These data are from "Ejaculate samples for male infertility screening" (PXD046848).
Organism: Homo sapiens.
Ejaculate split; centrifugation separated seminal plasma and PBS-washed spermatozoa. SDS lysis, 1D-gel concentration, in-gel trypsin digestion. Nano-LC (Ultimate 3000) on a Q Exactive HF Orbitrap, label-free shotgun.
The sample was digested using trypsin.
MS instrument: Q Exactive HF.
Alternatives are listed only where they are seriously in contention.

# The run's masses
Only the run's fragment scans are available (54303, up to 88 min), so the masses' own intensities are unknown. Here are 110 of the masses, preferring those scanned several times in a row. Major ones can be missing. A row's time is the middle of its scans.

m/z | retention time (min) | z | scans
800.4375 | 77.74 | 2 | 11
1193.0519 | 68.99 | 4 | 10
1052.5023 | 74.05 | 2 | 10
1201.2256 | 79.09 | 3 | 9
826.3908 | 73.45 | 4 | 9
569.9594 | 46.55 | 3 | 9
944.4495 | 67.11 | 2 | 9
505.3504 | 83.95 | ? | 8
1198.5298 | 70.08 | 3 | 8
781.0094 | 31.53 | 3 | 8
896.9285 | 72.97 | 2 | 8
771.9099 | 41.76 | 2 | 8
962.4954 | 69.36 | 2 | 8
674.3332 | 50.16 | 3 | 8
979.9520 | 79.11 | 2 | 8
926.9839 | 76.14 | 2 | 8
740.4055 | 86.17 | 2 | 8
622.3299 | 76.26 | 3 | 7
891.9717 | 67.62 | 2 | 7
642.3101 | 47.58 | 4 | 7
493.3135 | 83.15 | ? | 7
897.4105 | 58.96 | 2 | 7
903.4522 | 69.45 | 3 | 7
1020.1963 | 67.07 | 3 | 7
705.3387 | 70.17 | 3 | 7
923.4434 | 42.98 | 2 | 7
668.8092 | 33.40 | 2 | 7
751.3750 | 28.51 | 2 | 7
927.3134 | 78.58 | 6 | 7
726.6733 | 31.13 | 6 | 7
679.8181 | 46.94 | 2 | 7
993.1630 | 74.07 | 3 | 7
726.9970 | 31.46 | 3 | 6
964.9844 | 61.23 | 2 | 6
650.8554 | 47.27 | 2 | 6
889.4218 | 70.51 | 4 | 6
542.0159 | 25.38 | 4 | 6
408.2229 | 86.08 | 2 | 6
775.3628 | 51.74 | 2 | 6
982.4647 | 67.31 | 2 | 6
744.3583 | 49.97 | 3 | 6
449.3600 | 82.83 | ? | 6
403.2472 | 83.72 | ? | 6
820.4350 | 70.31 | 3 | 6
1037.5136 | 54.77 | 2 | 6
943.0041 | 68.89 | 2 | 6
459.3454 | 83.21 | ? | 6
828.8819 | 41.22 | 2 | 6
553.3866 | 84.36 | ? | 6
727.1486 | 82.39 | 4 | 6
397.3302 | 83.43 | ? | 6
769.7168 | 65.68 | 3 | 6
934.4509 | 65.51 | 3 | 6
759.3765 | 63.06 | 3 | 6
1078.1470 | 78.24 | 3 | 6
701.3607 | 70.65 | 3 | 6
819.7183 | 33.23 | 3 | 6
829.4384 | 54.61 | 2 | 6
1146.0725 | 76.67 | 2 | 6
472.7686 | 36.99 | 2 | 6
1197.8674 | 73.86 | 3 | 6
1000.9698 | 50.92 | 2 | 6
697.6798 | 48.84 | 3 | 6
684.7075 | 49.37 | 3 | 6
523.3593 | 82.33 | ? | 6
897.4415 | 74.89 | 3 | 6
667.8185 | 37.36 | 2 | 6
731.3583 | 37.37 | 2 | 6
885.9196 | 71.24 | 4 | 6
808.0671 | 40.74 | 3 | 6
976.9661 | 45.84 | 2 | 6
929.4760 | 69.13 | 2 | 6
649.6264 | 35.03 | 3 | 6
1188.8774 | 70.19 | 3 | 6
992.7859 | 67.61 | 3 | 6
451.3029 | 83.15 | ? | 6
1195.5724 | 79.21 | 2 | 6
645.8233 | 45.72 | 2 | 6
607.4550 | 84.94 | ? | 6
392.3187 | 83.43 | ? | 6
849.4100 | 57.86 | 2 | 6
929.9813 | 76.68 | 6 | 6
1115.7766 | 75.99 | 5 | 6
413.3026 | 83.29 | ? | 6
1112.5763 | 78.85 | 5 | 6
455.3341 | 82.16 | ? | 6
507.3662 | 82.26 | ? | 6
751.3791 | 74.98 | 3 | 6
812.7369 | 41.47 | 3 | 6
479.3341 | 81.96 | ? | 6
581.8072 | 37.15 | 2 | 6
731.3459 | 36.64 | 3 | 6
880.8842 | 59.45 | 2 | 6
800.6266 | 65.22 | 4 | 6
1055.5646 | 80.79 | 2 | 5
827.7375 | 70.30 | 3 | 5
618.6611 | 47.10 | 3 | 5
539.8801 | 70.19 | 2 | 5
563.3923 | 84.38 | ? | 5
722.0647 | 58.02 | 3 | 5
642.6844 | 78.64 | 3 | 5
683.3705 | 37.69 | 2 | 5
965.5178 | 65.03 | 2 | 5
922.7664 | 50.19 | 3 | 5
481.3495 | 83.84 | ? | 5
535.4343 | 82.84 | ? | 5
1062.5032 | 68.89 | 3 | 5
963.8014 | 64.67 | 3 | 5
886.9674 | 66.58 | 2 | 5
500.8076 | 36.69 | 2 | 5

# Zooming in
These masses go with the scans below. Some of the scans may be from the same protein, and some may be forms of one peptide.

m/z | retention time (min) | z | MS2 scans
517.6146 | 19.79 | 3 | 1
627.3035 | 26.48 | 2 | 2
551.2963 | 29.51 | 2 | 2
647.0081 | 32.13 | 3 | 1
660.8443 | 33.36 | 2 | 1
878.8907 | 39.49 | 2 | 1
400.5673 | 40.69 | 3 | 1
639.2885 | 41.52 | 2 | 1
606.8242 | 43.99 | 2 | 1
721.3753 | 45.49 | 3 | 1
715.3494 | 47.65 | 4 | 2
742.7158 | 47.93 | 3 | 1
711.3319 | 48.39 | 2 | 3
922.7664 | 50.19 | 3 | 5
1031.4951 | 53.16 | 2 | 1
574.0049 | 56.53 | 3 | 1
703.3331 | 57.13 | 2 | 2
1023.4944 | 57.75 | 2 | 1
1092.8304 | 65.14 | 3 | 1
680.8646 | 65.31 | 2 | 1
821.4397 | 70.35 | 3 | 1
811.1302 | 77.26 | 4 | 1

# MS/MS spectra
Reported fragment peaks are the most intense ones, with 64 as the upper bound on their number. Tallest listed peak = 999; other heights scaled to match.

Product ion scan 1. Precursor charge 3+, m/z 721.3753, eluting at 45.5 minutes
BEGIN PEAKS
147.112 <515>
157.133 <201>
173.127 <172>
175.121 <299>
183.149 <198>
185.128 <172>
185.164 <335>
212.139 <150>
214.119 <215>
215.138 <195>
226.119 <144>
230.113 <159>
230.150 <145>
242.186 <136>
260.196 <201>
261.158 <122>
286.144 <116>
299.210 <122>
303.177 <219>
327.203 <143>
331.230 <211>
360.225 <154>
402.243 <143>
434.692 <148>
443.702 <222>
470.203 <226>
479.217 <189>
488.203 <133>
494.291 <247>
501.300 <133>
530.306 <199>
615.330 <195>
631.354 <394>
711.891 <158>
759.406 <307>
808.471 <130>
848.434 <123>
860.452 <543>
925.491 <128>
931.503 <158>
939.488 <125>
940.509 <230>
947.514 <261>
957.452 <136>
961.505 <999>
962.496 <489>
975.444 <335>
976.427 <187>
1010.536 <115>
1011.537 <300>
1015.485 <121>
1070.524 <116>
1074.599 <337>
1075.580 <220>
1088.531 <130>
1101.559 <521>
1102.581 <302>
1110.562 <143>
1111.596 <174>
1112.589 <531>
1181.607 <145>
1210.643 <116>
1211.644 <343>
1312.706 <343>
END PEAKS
Suggested sequence: EDKDPAFTALLTTQTQVQR [confident, 99%]
Peaks accounted for:
961.505: y8
860.452: y7
631.354: y5
1074.599: y9
975.444: b9
759.406: y6
175.121: y1
443.702: b8-18^2+
303.177: y2
530.306: y4
479.217: b9-18^2+
402.243: y3
488.203: b4
1088.531: b10
1070.524: b10-18

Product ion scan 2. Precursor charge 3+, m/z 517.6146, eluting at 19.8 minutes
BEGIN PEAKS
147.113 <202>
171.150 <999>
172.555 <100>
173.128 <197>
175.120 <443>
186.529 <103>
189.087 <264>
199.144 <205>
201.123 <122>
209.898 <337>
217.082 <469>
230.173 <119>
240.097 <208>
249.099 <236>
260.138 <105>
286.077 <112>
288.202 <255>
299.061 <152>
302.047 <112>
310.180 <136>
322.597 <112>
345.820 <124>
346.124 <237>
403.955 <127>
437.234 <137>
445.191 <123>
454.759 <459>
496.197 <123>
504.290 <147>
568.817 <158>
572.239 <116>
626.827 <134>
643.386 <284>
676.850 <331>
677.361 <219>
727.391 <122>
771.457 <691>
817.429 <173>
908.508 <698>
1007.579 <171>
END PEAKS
Suggested sequence: VVTDEVHQNQILR [confident, 99%]
Peaks accounted for:
171.150: a2
908.508: y7
771.457: y6
217.082: int. TD
454.759: y7^2+
175.120: y1
676.850: y11^2+
643.386: y5
189.087: int. TD-28
288.202: y2
346.124: int. TDE
199.144: b2
173.128: int. VT-28
1007.579: y8
568.817: y9^2+
504.290: y8^2+
445.191: int. VTDE
201.123: int. VT

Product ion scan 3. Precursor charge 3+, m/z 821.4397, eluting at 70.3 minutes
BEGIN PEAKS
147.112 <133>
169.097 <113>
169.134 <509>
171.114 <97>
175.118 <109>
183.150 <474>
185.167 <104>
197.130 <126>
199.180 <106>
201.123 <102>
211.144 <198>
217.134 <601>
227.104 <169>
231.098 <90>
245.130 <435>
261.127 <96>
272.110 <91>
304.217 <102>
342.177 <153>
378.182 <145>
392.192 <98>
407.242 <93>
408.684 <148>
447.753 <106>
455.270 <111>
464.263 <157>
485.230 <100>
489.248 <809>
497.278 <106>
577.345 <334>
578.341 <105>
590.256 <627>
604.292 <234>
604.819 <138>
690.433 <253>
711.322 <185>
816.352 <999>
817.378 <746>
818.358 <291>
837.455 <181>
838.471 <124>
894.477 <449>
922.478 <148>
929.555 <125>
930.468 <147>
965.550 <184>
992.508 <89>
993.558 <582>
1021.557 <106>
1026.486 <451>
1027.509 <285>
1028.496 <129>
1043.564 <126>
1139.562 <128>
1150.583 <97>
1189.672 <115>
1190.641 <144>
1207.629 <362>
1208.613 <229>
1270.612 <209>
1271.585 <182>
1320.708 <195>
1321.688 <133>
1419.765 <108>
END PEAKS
Suggested sequence: FALNHPELVEGLVLINVDPC[Propionamide]AK [likely, 65%]; or something unlisted [unlikely, 35%]
Peaks accounted for:
489.248: y4
817.378: y7
894.477: a8
245.130: y4^2+
1207.629: b11
1320.708: b12
922.478: b8
930.468: y8
147.112: y1
1043.564: y9
1419.765: b13
1021.557: b9
201.123: y2-17
392.192: y3
1150.583: b10

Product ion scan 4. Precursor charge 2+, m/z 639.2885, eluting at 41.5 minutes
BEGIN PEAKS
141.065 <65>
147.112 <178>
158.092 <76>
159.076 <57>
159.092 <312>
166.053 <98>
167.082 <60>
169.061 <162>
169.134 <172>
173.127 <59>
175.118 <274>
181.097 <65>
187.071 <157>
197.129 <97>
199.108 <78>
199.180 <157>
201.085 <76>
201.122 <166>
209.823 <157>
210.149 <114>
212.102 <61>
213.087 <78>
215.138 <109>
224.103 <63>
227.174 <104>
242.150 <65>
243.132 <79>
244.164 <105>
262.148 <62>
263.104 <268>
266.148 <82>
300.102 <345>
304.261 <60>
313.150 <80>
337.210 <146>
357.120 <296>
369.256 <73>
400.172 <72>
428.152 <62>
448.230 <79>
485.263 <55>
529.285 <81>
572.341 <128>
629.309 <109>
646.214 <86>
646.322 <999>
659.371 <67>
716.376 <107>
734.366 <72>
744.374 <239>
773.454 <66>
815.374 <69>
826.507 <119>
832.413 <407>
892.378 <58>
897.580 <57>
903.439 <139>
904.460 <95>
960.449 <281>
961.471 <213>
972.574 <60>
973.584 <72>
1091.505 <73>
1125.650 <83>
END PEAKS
Suggested sequence: EGMGAWPTWSR [confident, 99%]
Peaks accounted for:
646.322: y5
832.413: y6
300.102: b3-18
159.092: Imm-W
357.120: b4-18
175.118: y1
169.061: b2-18
187.071: b2
903.439: y7
629.309: y5-17
448.230: y3
199.108: int. PT
158.092: y1-17
1091.505: y9
815.374: y6-17
181.097: int. PT-18
262.148: y2
428.152: b5-18
159.076: a2

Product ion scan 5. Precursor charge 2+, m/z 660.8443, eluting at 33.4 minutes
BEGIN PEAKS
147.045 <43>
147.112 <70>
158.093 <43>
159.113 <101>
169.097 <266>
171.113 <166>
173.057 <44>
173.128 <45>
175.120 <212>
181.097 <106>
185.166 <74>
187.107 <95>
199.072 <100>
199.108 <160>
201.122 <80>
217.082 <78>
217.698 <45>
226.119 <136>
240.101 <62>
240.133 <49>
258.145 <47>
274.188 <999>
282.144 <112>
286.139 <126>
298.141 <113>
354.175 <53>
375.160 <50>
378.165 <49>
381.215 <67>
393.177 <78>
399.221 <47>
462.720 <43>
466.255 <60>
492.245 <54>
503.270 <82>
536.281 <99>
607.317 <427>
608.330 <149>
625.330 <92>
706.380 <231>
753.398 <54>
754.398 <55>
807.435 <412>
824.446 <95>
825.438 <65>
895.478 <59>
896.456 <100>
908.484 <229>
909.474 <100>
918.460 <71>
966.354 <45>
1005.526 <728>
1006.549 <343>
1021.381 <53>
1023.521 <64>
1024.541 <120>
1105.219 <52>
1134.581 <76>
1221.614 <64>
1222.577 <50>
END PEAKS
Suggested sequence: VSAHTPLDPPMR [probable, 90%]
Peaks accounted for:
169.097: b2-18
706.380: b7
175.120: y1
159.113: a2
187.107: b2
1134.581: y10
918.460: b9
825.438: y7
1221.614: y11
240.133: b3-18
258.145: b3
158.093: y1-17

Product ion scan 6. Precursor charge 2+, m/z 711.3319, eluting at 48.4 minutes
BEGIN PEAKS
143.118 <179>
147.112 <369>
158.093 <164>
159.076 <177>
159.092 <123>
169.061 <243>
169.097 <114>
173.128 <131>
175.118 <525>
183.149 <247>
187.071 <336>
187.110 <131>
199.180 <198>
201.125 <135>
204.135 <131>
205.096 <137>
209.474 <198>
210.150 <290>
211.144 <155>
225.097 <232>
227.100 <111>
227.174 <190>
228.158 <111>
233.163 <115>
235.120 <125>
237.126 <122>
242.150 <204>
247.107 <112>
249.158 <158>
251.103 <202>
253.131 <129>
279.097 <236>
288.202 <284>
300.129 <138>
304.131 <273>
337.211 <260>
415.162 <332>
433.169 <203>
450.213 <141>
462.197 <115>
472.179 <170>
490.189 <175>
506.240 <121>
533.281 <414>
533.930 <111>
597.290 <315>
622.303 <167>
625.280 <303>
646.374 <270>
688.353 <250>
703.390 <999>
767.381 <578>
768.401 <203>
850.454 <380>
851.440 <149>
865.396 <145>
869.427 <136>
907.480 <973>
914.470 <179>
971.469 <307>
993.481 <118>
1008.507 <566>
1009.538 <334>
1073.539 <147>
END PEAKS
Suggested sequence: EGYTGFGLFQM[Oxidation]R [confident, 99%]
Peaks accounted for:
703.390: y6-64
907.480: y8-64
767.381: y6
175.118: y1
533.281: y4-64
850.454: y7-64
187.071: b2
597.290: y4
971.469: y8
169.061: b2-18
433.169: b4-18
914.470: y7
159.076: a2
490.189: b5-18
158.093: y1-17
450.213: y3

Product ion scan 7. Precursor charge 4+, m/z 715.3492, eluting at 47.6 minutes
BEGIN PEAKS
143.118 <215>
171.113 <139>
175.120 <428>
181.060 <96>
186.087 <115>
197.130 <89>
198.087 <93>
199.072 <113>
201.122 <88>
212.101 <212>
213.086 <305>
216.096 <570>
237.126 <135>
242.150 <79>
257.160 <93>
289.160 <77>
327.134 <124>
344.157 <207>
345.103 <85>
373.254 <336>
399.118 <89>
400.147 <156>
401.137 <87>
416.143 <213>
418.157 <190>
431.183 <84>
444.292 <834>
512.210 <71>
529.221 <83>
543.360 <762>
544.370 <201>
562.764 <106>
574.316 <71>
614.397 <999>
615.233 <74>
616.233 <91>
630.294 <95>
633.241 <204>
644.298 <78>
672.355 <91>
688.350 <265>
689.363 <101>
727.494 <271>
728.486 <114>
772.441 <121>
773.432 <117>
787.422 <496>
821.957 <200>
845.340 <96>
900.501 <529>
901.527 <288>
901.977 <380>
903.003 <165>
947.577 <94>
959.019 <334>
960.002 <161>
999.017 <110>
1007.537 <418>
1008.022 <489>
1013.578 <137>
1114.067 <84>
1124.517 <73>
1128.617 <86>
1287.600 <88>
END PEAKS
Suggested sequence: SQQSSDPDPNC[Carbamidomethyl]VDRPVEGYLAVAVVR [confident, 99%]
Peaks accounted for:
614.397: y6
444.292: y4
543.360: y5
216.096: b2
175.120: y1
1007.537: y18^2+
901.977: y16^2+
373.254: y3
959.019: y17^2+
213.086: int. DP
727.494: y7
143.118: int. AV-28
212.101: int. PN
344.157: b3
633.241: b6
821.957: y15^2+
418.157: int. QSSD
171.113: int. AV
327.134: b3-17
772.441: y14^2+
199.072: b2-17
999.017: y18-17^2+
845.340: b8
947.577: y9
257.160: y2-17
198.087: b2-18
616.233: b6-17
197.130: int. PV
431.183: b4
242.150: int. AVA
615.233: b6-18
Further peaks fit a co-eluting peptide: ANDDIIVNWVNR, charge 2, m/z 714.86; its peaks: b2 186.087, y2 289.160, b4 416.143, b5 529.221, y5 688.350, y6 787.422, y7 900.501, y9 1128.617

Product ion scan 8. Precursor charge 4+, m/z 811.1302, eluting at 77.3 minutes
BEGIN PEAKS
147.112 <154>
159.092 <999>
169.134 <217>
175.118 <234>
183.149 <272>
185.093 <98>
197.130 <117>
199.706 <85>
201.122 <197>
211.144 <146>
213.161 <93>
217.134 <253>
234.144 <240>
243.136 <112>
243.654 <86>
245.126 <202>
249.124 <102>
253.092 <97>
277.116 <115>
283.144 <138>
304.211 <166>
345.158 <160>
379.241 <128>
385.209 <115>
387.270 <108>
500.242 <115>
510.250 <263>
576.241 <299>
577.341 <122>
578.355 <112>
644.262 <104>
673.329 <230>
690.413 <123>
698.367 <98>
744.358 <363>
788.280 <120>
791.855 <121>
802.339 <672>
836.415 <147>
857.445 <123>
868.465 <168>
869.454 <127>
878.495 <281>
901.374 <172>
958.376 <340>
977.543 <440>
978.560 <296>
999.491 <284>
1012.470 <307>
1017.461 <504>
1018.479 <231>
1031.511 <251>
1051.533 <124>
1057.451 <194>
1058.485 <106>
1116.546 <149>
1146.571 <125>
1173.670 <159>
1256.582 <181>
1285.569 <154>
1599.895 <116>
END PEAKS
Suggested sequence: KLHDGGLDYFEGYSLENWVC[Carbamidomethyl]LAYFESK at M+1 [probable, 90%]; or KLHDGGLDYFEGYSLEN[Deamidated]WVC[Carbamidomethyl]LAYFESK [unlikely, 10%]
Deamidation and a 13C precursor both add about 1 Da.
Peaks accounted for under the best match:
159.092: Imm-W
1017.461: y8
744.358: y6
999.491: b9
510.250: y4
234.144: y2
673.329: y5
345.158: int. C[Carbamidomethyl]LA
1285.569: y10-17
147.112: y1
1116.546: y9
836.415: b8
379.241: b3
1146.571: b10
857.445: y7
791.855: b14^2+
500.242: b9^2+

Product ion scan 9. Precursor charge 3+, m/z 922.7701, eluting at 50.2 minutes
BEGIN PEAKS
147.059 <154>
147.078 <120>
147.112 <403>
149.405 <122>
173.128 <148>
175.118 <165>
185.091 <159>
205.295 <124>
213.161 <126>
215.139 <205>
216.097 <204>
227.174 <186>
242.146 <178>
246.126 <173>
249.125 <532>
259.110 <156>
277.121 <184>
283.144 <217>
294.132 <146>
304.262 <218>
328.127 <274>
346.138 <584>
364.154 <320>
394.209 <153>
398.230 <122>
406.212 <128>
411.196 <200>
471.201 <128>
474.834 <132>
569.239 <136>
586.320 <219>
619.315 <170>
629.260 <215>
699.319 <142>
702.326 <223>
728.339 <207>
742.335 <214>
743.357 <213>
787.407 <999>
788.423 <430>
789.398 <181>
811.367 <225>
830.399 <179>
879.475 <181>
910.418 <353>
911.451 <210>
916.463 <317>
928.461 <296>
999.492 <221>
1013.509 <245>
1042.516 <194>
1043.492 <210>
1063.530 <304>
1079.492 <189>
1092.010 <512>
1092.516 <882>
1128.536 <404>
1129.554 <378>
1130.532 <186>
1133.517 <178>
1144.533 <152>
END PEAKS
Suggested sequence: unidentified

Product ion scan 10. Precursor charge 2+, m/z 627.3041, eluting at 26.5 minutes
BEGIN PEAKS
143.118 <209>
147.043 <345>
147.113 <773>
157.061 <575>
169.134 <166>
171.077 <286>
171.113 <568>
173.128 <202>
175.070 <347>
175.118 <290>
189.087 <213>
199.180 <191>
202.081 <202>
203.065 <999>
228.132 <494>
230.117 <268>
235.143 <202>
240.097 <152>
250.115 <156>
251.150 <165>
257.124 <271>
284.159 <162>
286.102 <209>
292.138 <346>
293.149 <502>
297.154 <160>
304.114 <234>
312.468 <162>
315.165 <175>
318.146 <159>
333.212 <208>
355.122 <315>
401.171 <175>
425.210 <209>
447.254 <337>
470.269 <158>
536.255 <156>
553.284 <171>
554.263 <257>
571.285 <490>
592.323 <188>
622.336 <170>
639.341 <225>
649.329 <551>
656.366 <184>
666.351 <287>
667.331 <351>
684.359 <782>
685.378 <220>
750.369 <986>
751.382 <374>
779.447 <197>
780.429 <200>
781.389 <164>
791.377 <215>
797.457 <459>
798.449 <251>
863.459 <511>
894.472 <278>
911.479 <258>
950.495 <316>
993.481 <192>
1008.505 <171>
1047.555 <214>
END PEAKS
Suggested sequence: SDTSLTW[Oxidation]NSVK [probable, 90%]
Peaks accounted for:
203.065: b2
750.369: y6
147.113: y1
649.329: y5
863.459: y7
175.070: a2
447.254: y4
950.495: y8
304.114: b3
286.102: b3-18
333.212: y3

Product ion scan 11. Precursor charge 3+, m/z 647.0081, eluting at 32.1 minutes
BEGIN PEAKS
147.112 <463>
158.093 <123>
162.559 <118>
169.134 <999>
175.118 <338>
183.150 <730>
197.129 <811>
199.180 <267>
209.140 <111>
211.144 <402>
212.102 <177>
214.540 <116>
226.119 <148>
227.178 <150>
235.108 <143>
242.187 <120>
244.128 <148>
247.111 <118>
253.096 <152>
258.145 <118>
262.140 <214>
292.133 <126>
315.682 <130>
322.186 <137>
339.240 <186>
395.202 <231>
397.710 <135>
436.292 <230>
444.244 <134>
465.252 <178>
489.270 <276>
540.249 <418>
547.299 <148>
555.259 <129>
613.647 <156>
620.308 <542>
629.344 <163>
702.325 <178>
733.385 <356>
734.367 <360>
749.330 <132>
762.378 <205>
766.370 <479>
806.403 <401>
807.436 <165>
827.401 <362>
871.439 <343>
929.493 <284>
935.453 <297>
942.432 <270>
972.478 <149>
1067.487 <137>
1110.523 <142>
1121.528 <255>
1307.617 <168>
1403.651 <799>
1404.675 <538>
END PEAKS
Suggested sequence: no peptide assigned
Part of the spectrum fits: VPPIKPNAGEESVMNLDK, charge 3, m/z 646.67; its peaks: y1 147.112, b2 197.129, y2 262.140, y4 489.270, y5 620.308, y7 806.403, y8 935.453, y13 1403.651

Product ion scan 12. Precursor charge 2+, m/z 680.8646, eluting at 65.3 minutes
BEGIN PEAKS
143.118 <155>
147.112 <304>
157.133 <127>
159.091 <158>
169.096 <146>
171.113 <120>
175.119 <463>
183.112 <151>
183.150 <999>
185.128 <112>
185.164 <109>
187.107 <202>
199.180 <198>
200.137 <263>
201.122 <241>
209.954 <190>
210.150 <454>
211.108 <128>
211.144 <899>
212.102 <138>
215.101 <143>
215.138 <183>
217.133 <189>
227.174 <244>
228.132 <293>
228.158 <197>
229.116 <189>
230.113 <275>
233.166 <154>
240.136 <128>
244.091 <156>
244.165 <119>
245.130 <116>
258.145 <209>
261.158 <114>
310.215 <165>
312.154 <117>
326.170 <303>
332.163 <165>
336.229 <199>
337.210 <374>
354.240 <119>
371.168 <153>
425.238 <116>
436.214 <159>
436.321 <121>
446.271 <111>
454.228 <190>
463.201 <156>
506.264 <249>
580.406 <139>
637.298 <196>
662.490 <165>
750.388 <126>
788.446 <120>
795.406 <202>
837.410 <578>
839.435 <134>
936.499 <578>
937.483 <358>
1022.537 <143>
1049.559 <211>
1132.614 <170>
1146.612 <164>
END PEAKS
Suggested sequence: VDPLVSLMMVEK [confident, 99%]
Peaks accounted for:
837.410: y7
936.499: y8
147.112: y1
326.170: int. DPL
506.264: y4
1049.559: y9
258.145: y2-18
187.107: a2
637.298: y5
332.163: int. SLM
1146.612: y10
463.201: int. SLMM
215.101: b2
750.388: y6
312.154: b3
425.238: b4

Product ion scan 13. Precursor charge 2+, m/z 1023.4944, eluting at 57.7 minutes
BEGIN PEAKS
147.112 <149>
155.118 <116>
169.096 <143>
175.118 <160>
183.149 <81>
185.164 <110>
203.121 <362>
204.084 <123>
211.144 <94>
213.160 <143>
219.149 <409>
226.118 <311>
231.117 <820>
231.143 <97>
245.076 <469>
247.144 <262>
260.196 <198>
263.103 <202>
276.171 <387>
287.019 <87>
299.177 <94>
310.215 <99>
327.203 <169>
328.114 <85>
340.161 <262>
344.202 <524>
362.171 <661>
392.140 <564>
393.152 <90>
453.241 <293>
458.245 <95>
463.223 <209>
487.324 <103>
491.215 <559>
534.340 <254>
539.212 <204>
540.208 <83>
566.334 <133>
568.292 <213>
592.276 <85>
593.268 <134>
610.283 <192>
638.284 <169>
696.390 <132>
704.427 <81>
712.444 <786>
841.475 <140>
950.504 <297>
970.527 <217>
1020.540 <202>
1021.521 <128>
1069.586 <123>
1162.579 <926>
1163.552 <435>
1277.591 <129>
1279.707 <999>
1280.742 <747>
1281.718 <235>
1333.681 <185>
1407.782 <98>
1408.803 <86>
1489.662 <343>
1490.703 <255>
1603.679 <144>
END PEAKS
Suggested sequence: VMLVNPDDPDTEADVFLR [probable, 90%]
Peaks accounted for:
1162.579: y10
231.117: b2
344.202: b3
203.121: a2
1489.662: y13
950.504: y8
534.340: y4
327.203: int. LVN
175.118: y1
1277.591: y11
458.245: int. MLVN
328.114: int. PDD
Further peaks fit a co-eluting peptide: VFDEFKPLVEEPQNLIK, charge 2, m/z 1023.05; its peaks: y1 147.112, b2 247.144, y2 260.196, b3 362.171, y4 487.324, b4 491.215, b5 638.284, y7 841.475, y8 970.527, y9 1069.586

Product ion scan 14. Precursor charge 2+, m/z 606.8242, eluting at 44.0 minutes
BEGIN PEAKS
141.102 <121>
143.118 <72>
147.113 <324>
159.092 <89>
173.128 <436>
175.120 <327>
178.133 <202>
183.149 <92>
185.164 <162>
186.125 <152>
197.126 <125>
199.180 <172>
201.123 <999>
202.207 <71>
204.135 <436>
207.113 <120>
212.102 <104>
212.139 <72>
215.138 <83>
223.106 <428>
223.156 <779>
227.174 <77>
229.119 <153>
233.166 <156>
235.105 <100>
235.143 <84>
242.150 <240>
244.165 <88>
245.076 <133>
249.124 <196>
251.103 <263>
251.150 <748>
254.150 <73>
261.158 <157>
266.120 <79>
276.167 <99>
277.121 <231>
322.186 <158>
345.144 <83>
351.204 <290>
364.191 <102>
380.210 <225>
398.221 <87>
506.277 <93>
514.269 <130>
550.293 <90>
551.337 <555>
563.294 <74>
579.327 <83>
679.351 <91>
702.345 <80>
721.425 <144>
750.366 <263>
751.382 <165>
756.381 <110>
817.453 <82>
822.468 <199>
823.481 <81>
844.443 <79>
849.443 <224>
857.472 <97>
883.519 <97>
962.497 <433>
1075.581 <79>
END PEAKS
Suggested sequence: HLFLSTYFGK [confident, 99%]
Peaks accounted for:
223.156: a2
251.150: b2
204.135: y2
962.497: y8
147.113: y1
351.204: y3
380.210: b3-18
186.125: y2-18
514.269: y4
398.221: b3
702.345: y6
1075.581: y9
844.443: b7-18

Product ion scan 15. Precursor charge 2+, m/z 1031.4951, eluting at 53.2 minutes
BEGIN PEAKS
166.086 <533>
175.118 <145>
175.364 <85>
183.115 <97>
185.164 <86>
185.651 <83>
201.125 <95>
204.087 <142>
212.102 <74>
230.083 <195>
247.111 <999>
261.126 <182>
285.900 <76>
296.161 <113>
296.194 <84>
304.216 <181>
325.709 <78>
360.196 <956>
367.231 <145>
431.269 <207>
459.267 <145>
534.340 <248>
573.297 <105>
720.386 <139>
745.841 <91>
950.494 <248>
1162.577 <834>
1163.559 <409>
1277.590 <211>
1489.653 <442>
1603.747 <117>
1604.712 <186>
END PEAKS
Compared with scan 13, this peptide measures about 16.00 Da heavier. Recurring here: scan 13's y1, y4, y8, y10, y11 and y13. Moved by the same mass: scan 13's b2 to 247.111, b3 to 360.196.
Suggested sequence: VM[Oxidation]LVNPDDPDTEADVFLR [confident, 99%]
Peaks accounted for:
247.111: b2
360.196: b3
1162.577: y10
1489.653: y13
950.494: y8
534.340: y4
1277.590: y11
431.269: a4
261.126: int. M[Oxidation]L
175.118: y1
459.267: b4
1603.747: y14
573.297: b5
183.115: b2-64
212.102: int. NP

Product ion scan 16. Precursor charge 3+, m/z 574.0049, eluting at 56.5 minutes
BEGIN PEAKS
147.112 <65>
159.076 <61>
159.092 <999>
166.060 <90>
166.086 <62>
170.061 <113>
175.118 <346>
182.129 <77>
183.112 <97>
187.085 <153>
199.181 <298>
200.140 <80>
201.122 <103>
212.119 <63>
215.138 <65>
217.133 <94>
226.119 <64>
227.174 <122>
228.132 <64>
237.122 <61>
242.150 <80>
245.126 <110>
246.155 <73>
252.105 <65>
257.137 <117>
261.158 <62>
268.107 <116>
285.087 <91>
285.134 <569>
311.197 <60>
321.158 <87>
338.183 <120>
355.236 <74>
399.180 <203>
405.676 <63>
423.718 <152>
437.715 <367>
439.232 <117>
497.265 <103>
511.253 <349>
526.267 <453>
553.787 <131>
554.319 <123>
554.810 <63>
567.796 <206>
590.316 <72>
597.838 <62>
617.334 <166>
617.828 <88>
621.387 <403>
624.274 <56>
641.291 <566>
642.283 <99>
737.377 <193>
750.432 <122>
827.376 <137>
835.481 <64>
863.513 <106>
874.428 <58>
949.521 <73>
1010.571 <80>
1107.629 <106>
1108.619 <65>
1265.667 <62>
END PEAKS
Suggested sequence: none found
Part of the spectrum fits: FHNPQIHFLVYAWDSTYR, charge 4, m/z 574.28; its peaks: y1 175.118, b2 285.134, y2 338.183, b3 399.180, y3 439.232, y5 641.291, b6 737.377, b7 874.428

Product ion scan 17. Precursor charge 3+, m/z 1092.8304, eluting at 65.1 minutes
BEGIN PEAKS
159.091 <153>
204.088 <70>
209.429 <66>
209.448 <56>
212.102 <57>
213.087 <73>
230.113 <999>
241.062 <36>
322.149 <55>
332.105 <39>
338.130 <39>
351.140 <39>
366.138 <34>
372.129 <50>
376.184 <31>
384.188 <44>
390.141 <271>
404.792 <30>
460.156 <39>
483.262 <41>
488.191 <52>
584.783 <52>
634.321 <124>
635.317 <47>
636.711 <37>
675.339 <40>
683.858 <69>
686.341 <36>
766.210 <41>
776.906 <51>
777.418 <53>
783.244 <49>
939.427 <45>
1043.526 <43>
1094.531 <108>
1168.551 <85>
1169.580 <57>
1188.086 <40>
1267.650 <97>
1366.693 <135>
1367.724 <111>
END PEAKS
Suggested sequence: TPNAVVGHYTQVVWYSSYLVGC[Carbamidomethyl]GNAYC[Carbamidomethyl]PN [probable, 90%]
Peaks accounted for:
230.113: y2
390.141: y3
159.091: Imm-W
1366.693: b13
634.321: b12^2+
1267.650: b12
213.087: y2-17
683.858: b13^2+
212.102: y2-18
584.783: b11^2+
776.906: b14^2+
384.188: b4
483.262: b5
675.339: b13-17^2+

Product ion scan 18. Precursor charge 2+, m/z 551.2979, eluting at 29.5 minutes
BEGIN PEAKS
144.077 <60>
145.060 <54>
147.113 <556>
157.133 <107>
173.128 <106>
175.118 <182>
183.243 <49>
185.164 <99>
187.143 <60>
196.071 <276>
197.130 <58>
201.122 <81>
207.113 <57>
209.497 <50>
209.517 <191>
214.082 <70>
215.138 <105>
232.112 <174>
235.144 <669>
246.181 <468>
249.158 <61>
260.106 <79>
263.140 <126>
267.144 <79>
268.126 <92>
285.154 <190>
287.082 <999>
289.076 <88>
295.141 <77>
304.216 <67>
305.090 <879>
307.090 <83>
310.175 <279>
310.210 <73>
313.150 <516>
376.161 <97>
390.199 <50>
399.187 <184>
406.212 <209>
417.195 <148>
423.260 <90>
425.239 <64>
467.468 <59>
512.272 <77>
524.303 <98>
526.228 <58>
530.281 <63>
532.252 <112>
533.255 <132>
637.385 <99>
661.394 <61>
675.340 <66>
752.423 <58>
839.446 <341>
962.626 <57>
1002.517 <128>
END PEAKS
Suggested sequence: VYSDITLYK [confident, 99%]
Peaks accounted for:
235.144: a2
147.113: y1
839.446: y7
310.175: y2
417.195: int. SDIT
1002.517: y8
263.140: b2
637.385: y5
524.303: y4
423.260: y3
752.423: y6

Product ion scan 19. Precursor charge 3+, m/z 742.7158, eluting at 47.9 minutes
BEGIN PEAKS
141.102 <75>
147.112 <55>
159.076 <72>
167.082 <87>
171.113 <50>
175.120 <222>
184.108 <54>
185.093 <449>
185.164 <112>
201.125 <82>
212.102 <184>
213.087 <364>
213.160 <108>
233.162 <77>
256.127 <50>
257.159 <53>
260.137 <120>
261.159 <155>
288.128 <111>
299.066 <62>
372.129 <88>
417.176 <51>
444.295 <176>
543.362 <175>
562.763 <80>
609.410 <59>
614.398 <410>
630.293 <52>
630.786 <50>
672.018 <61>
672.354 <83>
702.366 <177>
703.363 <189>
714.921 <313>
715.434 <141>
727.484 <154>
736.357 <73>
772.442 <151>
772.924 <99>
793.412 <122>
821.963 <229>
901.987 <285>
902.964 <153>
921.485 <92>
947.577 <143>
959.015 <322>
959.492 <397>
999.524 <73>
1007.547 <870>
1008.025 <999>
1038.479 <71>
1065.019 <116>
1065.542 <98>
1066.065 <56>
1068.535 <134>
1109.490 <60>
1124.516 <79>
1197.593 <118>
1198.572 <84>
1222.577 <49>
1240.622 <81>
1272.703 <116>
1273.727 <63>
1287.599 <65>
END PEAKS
Against scan 7, this peptide measures about 632.24 Da lighter. Recurring here: scan 7's y6, y7, y9, y14^2+, y15^2+, y16^2+, y17^2+ and y18^2+.
Suggested sequence: PDPNC[Carbamidomethyl]VDRPVEGYLAVAVVR [confident, 99%]
Peaks accounted for:
1007.547: y18^2+
185.093: a2
614.398: y6
213.087: b2
959.015: y17^2+
714.921: y13^2+
901.987: y16^2+
821.963: y15^2+
175.120: y1
212.102: int. PN
444.295: y4
543.362: y5
727.484: y7
772.442: y14^2+
947.577: y9
184.108: int. PN-28
257.159: y2-17
171.113: int. AV

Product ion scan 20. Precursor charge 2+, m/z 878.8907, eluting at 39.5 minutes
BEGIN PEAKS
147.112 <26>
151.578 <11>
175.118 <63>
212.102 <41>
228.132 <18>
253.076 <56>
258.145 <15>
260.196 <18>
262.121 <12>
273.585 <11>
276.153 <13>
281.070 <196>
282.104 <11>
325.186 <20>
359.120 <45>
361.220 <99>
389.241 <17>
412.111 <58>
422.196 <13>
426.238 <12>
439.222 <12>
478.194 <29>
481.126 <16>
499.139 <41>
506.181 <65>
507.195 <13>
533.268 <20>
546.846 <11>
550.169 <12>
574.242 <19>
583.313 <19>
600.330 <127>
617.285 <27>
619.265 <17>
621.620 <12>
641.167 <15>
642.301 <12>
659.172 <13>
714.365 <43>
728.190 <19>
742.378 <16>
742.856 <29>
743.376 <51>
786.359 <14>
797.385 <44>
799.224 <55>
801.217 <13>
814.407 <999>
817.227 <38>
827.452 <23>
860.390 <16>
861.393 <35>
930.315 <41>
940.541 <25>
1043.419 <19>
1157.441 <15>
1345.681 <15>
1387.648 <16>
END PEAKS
Suggested sequence: C[Pyro-carbamidomethyl]HMSC[Carbamidomethyl]SALLNPNLEK [likely, 75%]; or something unlisted [unlikely, 25%]
Peaks accounted for:
281.070: b2
600.330: y5
412.111: b3
253.076: a2
799.224: b7-18
714.365: y6
499.139: b4
930.315: b8
817.227: b7
147.112: y1
940.541: y8
827.452: y7
325.186: int. LNP
728.190: b6-18
583.313: y5-17
1043.419: b9
389.241: y3
481.126: b4-18
641.167: b5-18
1345.681: y12
258.145: y2-18
1157.441: b10
659.172: b5
276.153: y2

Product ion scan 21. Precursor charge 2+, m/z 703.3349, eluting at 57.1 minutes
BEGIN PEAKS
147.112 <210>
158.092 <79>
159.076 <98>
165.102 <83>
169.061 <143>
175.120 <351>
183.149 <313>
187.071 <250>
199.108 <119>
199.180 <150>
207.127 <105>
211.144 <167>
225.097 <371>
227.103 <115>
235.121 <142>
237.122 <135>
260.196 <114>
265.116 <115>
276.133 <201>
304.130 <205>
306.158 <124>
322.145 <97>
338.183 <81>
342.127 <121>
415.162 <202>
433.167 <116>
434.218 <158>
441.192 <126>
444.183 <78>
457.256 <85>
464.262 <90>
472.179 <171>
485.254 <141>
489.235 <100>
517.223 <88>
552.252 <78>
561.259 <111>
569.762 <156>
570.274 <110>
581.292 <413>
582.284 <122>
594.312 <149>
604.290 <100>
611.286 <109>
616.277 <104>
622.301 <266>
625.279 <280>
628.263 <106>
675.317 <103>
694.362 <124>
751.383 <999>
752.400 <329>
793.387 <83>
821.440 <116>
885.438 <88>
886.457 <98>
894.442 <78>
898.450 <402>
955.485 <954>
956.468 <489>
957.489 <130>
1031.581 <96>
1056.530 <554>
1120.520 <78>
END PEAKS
Relative to scan 6, this peptide measures about 15.99 Da lighter. Recurring here: that scan's b2 and y1. Moved by the same mass: that scan's y3 to 434.218, y4 to 581.292, y6 to 751.383, y8 to 955.485.
Suggested sequence: EGYTGFGLFQMR [confident, 99%]
Peaks accounted for:
751.383: y6
955.485: y8
1056.530: y9
581.292: y4
898.450: y7
175.120: y1
187.071: b2
276.133: int. FQ
434.218: y3
169.061: b2-18
237.122: int. YT-28
306.158: y2
694.362: y5
433.167: b4-18
265.116: int. YT
159.076: a2
322.145: a3
158.092: y1-17

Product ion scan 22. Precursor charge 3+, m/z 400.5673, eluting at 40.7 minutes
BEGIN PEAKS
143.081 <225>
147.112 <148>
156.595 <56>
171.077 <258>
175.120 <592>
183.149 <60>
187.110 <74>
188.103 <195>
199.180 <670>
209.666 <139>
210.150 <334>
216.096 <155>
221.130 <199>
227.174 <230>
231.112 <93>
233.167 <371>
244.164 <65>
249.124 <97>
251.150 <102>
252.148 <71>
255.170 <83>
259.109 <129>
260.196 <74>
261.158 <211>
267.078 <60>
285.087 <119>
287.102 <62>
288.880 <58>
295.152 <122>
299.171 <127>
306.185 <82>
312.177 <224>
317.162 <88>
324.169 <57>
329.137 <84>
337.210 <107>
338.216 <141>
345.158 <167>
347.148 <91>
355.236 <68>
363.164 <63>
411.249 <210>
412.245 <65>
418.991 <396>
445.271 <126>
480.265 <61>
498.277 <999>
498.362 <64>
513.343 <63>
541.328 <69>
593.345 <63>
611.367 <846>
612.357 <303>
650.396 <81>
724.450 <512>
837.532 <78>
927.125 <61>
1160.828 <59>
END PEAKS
Suggested sequence: NTFIILSVHR [confident, 99%]
Peaks accounted for:
498.277: y4
611.367: y5
199.180: int. II-28
175.120: y1
724.450: y6
233.167: int. FI-28
227.174: int. II
312.177: y2
261.158: int. FI
411.249: y3
221.130: int. TF-28
188.103: a2
345.158: b3-18
216.096: b2
295.152: y2-17
249.124: int. TF
231.112: int. TF-18
306.185: y5^2+
837.532: y7
187.110: int. SV
363.164: b3
593.345: y5-18
480.265: y4-18
324.169: int. SVH
156.595: y2^2+

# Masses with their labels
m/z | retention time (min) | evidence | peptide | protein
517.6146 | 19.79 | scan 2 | VVTDEVHQNQILR | CFAP144P1
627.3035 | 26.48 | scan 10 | SDTSLTW[Oxidation]NSVK | LTF
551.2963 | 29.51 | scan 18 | VYSDITLYK | CFAP144P1
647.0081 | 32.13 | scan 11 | not assigned | -
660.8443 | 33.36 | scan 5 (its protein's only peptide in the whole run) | VSAHTPLDPPMR | C2orf68 (rests on one peptide)
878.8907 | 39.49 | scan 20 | C[Pyro-carbamidomethyl]HMSC[Carbamidomethyl]SALLNPNLEK (uncertain) | LYZL4, if the peptide is right
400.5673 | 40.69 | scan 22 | NTFIILSVHR | CFAP161
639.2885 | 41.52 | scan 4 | EGMGAWPTWSR | LYZL4
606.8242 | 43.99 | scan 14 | HLFLSTYFGK | CFAP161
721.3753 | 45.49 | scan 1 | EDKDPAFTALLTTQTQVQR | CRISP3
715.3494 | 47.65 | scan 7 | SQQSSDPDPNC[Carbamidomethyl]VDRPVEGYLAVAVVR | LTF
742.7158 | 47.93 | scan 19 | PDPNC[Carbamidomethyl]VDRPVEGYLAVAVVR | LTF
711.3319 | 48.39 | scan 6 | EGYTGFGLFQM[Oxidation]R | LYZL4
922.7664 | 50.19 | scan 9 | not assigned | -
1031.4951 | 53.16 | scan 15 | VM[Oxidation]LVNPDDPDTEADVFLR | CFAP161
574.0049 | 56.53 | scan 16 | not assigned | -
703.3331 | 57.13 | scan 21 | EGYTGFGLFQMR | LYZL4
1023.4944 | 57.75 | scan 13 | VMLVNPDDPDTEADVFLR | CFAP161
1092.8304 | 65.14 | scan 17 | TPNAVVGHYTQVVWYSSYLVGC[Carbamidomethyl]GNAYC[Carbamidomethyl]PN | CRISP3
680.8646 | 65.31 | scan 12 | VDPLVSLMMVEK | PSMC5
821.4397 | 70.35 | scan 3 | FALNHPELVEGLVLINVDPC[Propionamide]AK (uncertain) | NDRG3, if the peptide is right
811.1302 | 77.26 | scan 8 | KLHDGGLDYFEGYSLENWVC[Carbamidomethyl]LAYFESK at M+1 | LYZL4

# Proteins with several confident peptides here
- Scans 1 and 17: 2 peptides of Cysteine-rich secretory protein 3 (CRISP3, P54108). These scans cover residues 22-40 and 131-159 of its 245 residues.
- Scans 2 and 18: 2 peptides of Protein CFAP144P1 (CFAP144P1, Q6ZVS7). These scans cover residues 9-21 and 114-122 of its 135 residues.
- Scans 4, 6, 8 and 21: 3 peptides of Lysozyme-like protein 4 (LYZL4, Q96KX0). These scans cover residues 30-56, 68-79 and 119-129 of its 146 residues. Scan 20 may belong here too.
- Scans 7, 10 and 19: 3 peptides of Lactotransferrin (LTF, P02788). These scans cover residues 436-461 and 463-473 of its 710 residues.
- Scans 13, 14, 15 and 22: 3 peptides of Cilia- and flagella-associated protein 161 (CFAP161, Q6P656). These scans cover residues 70-87, 125-134 and 233-242 of its 301 residues.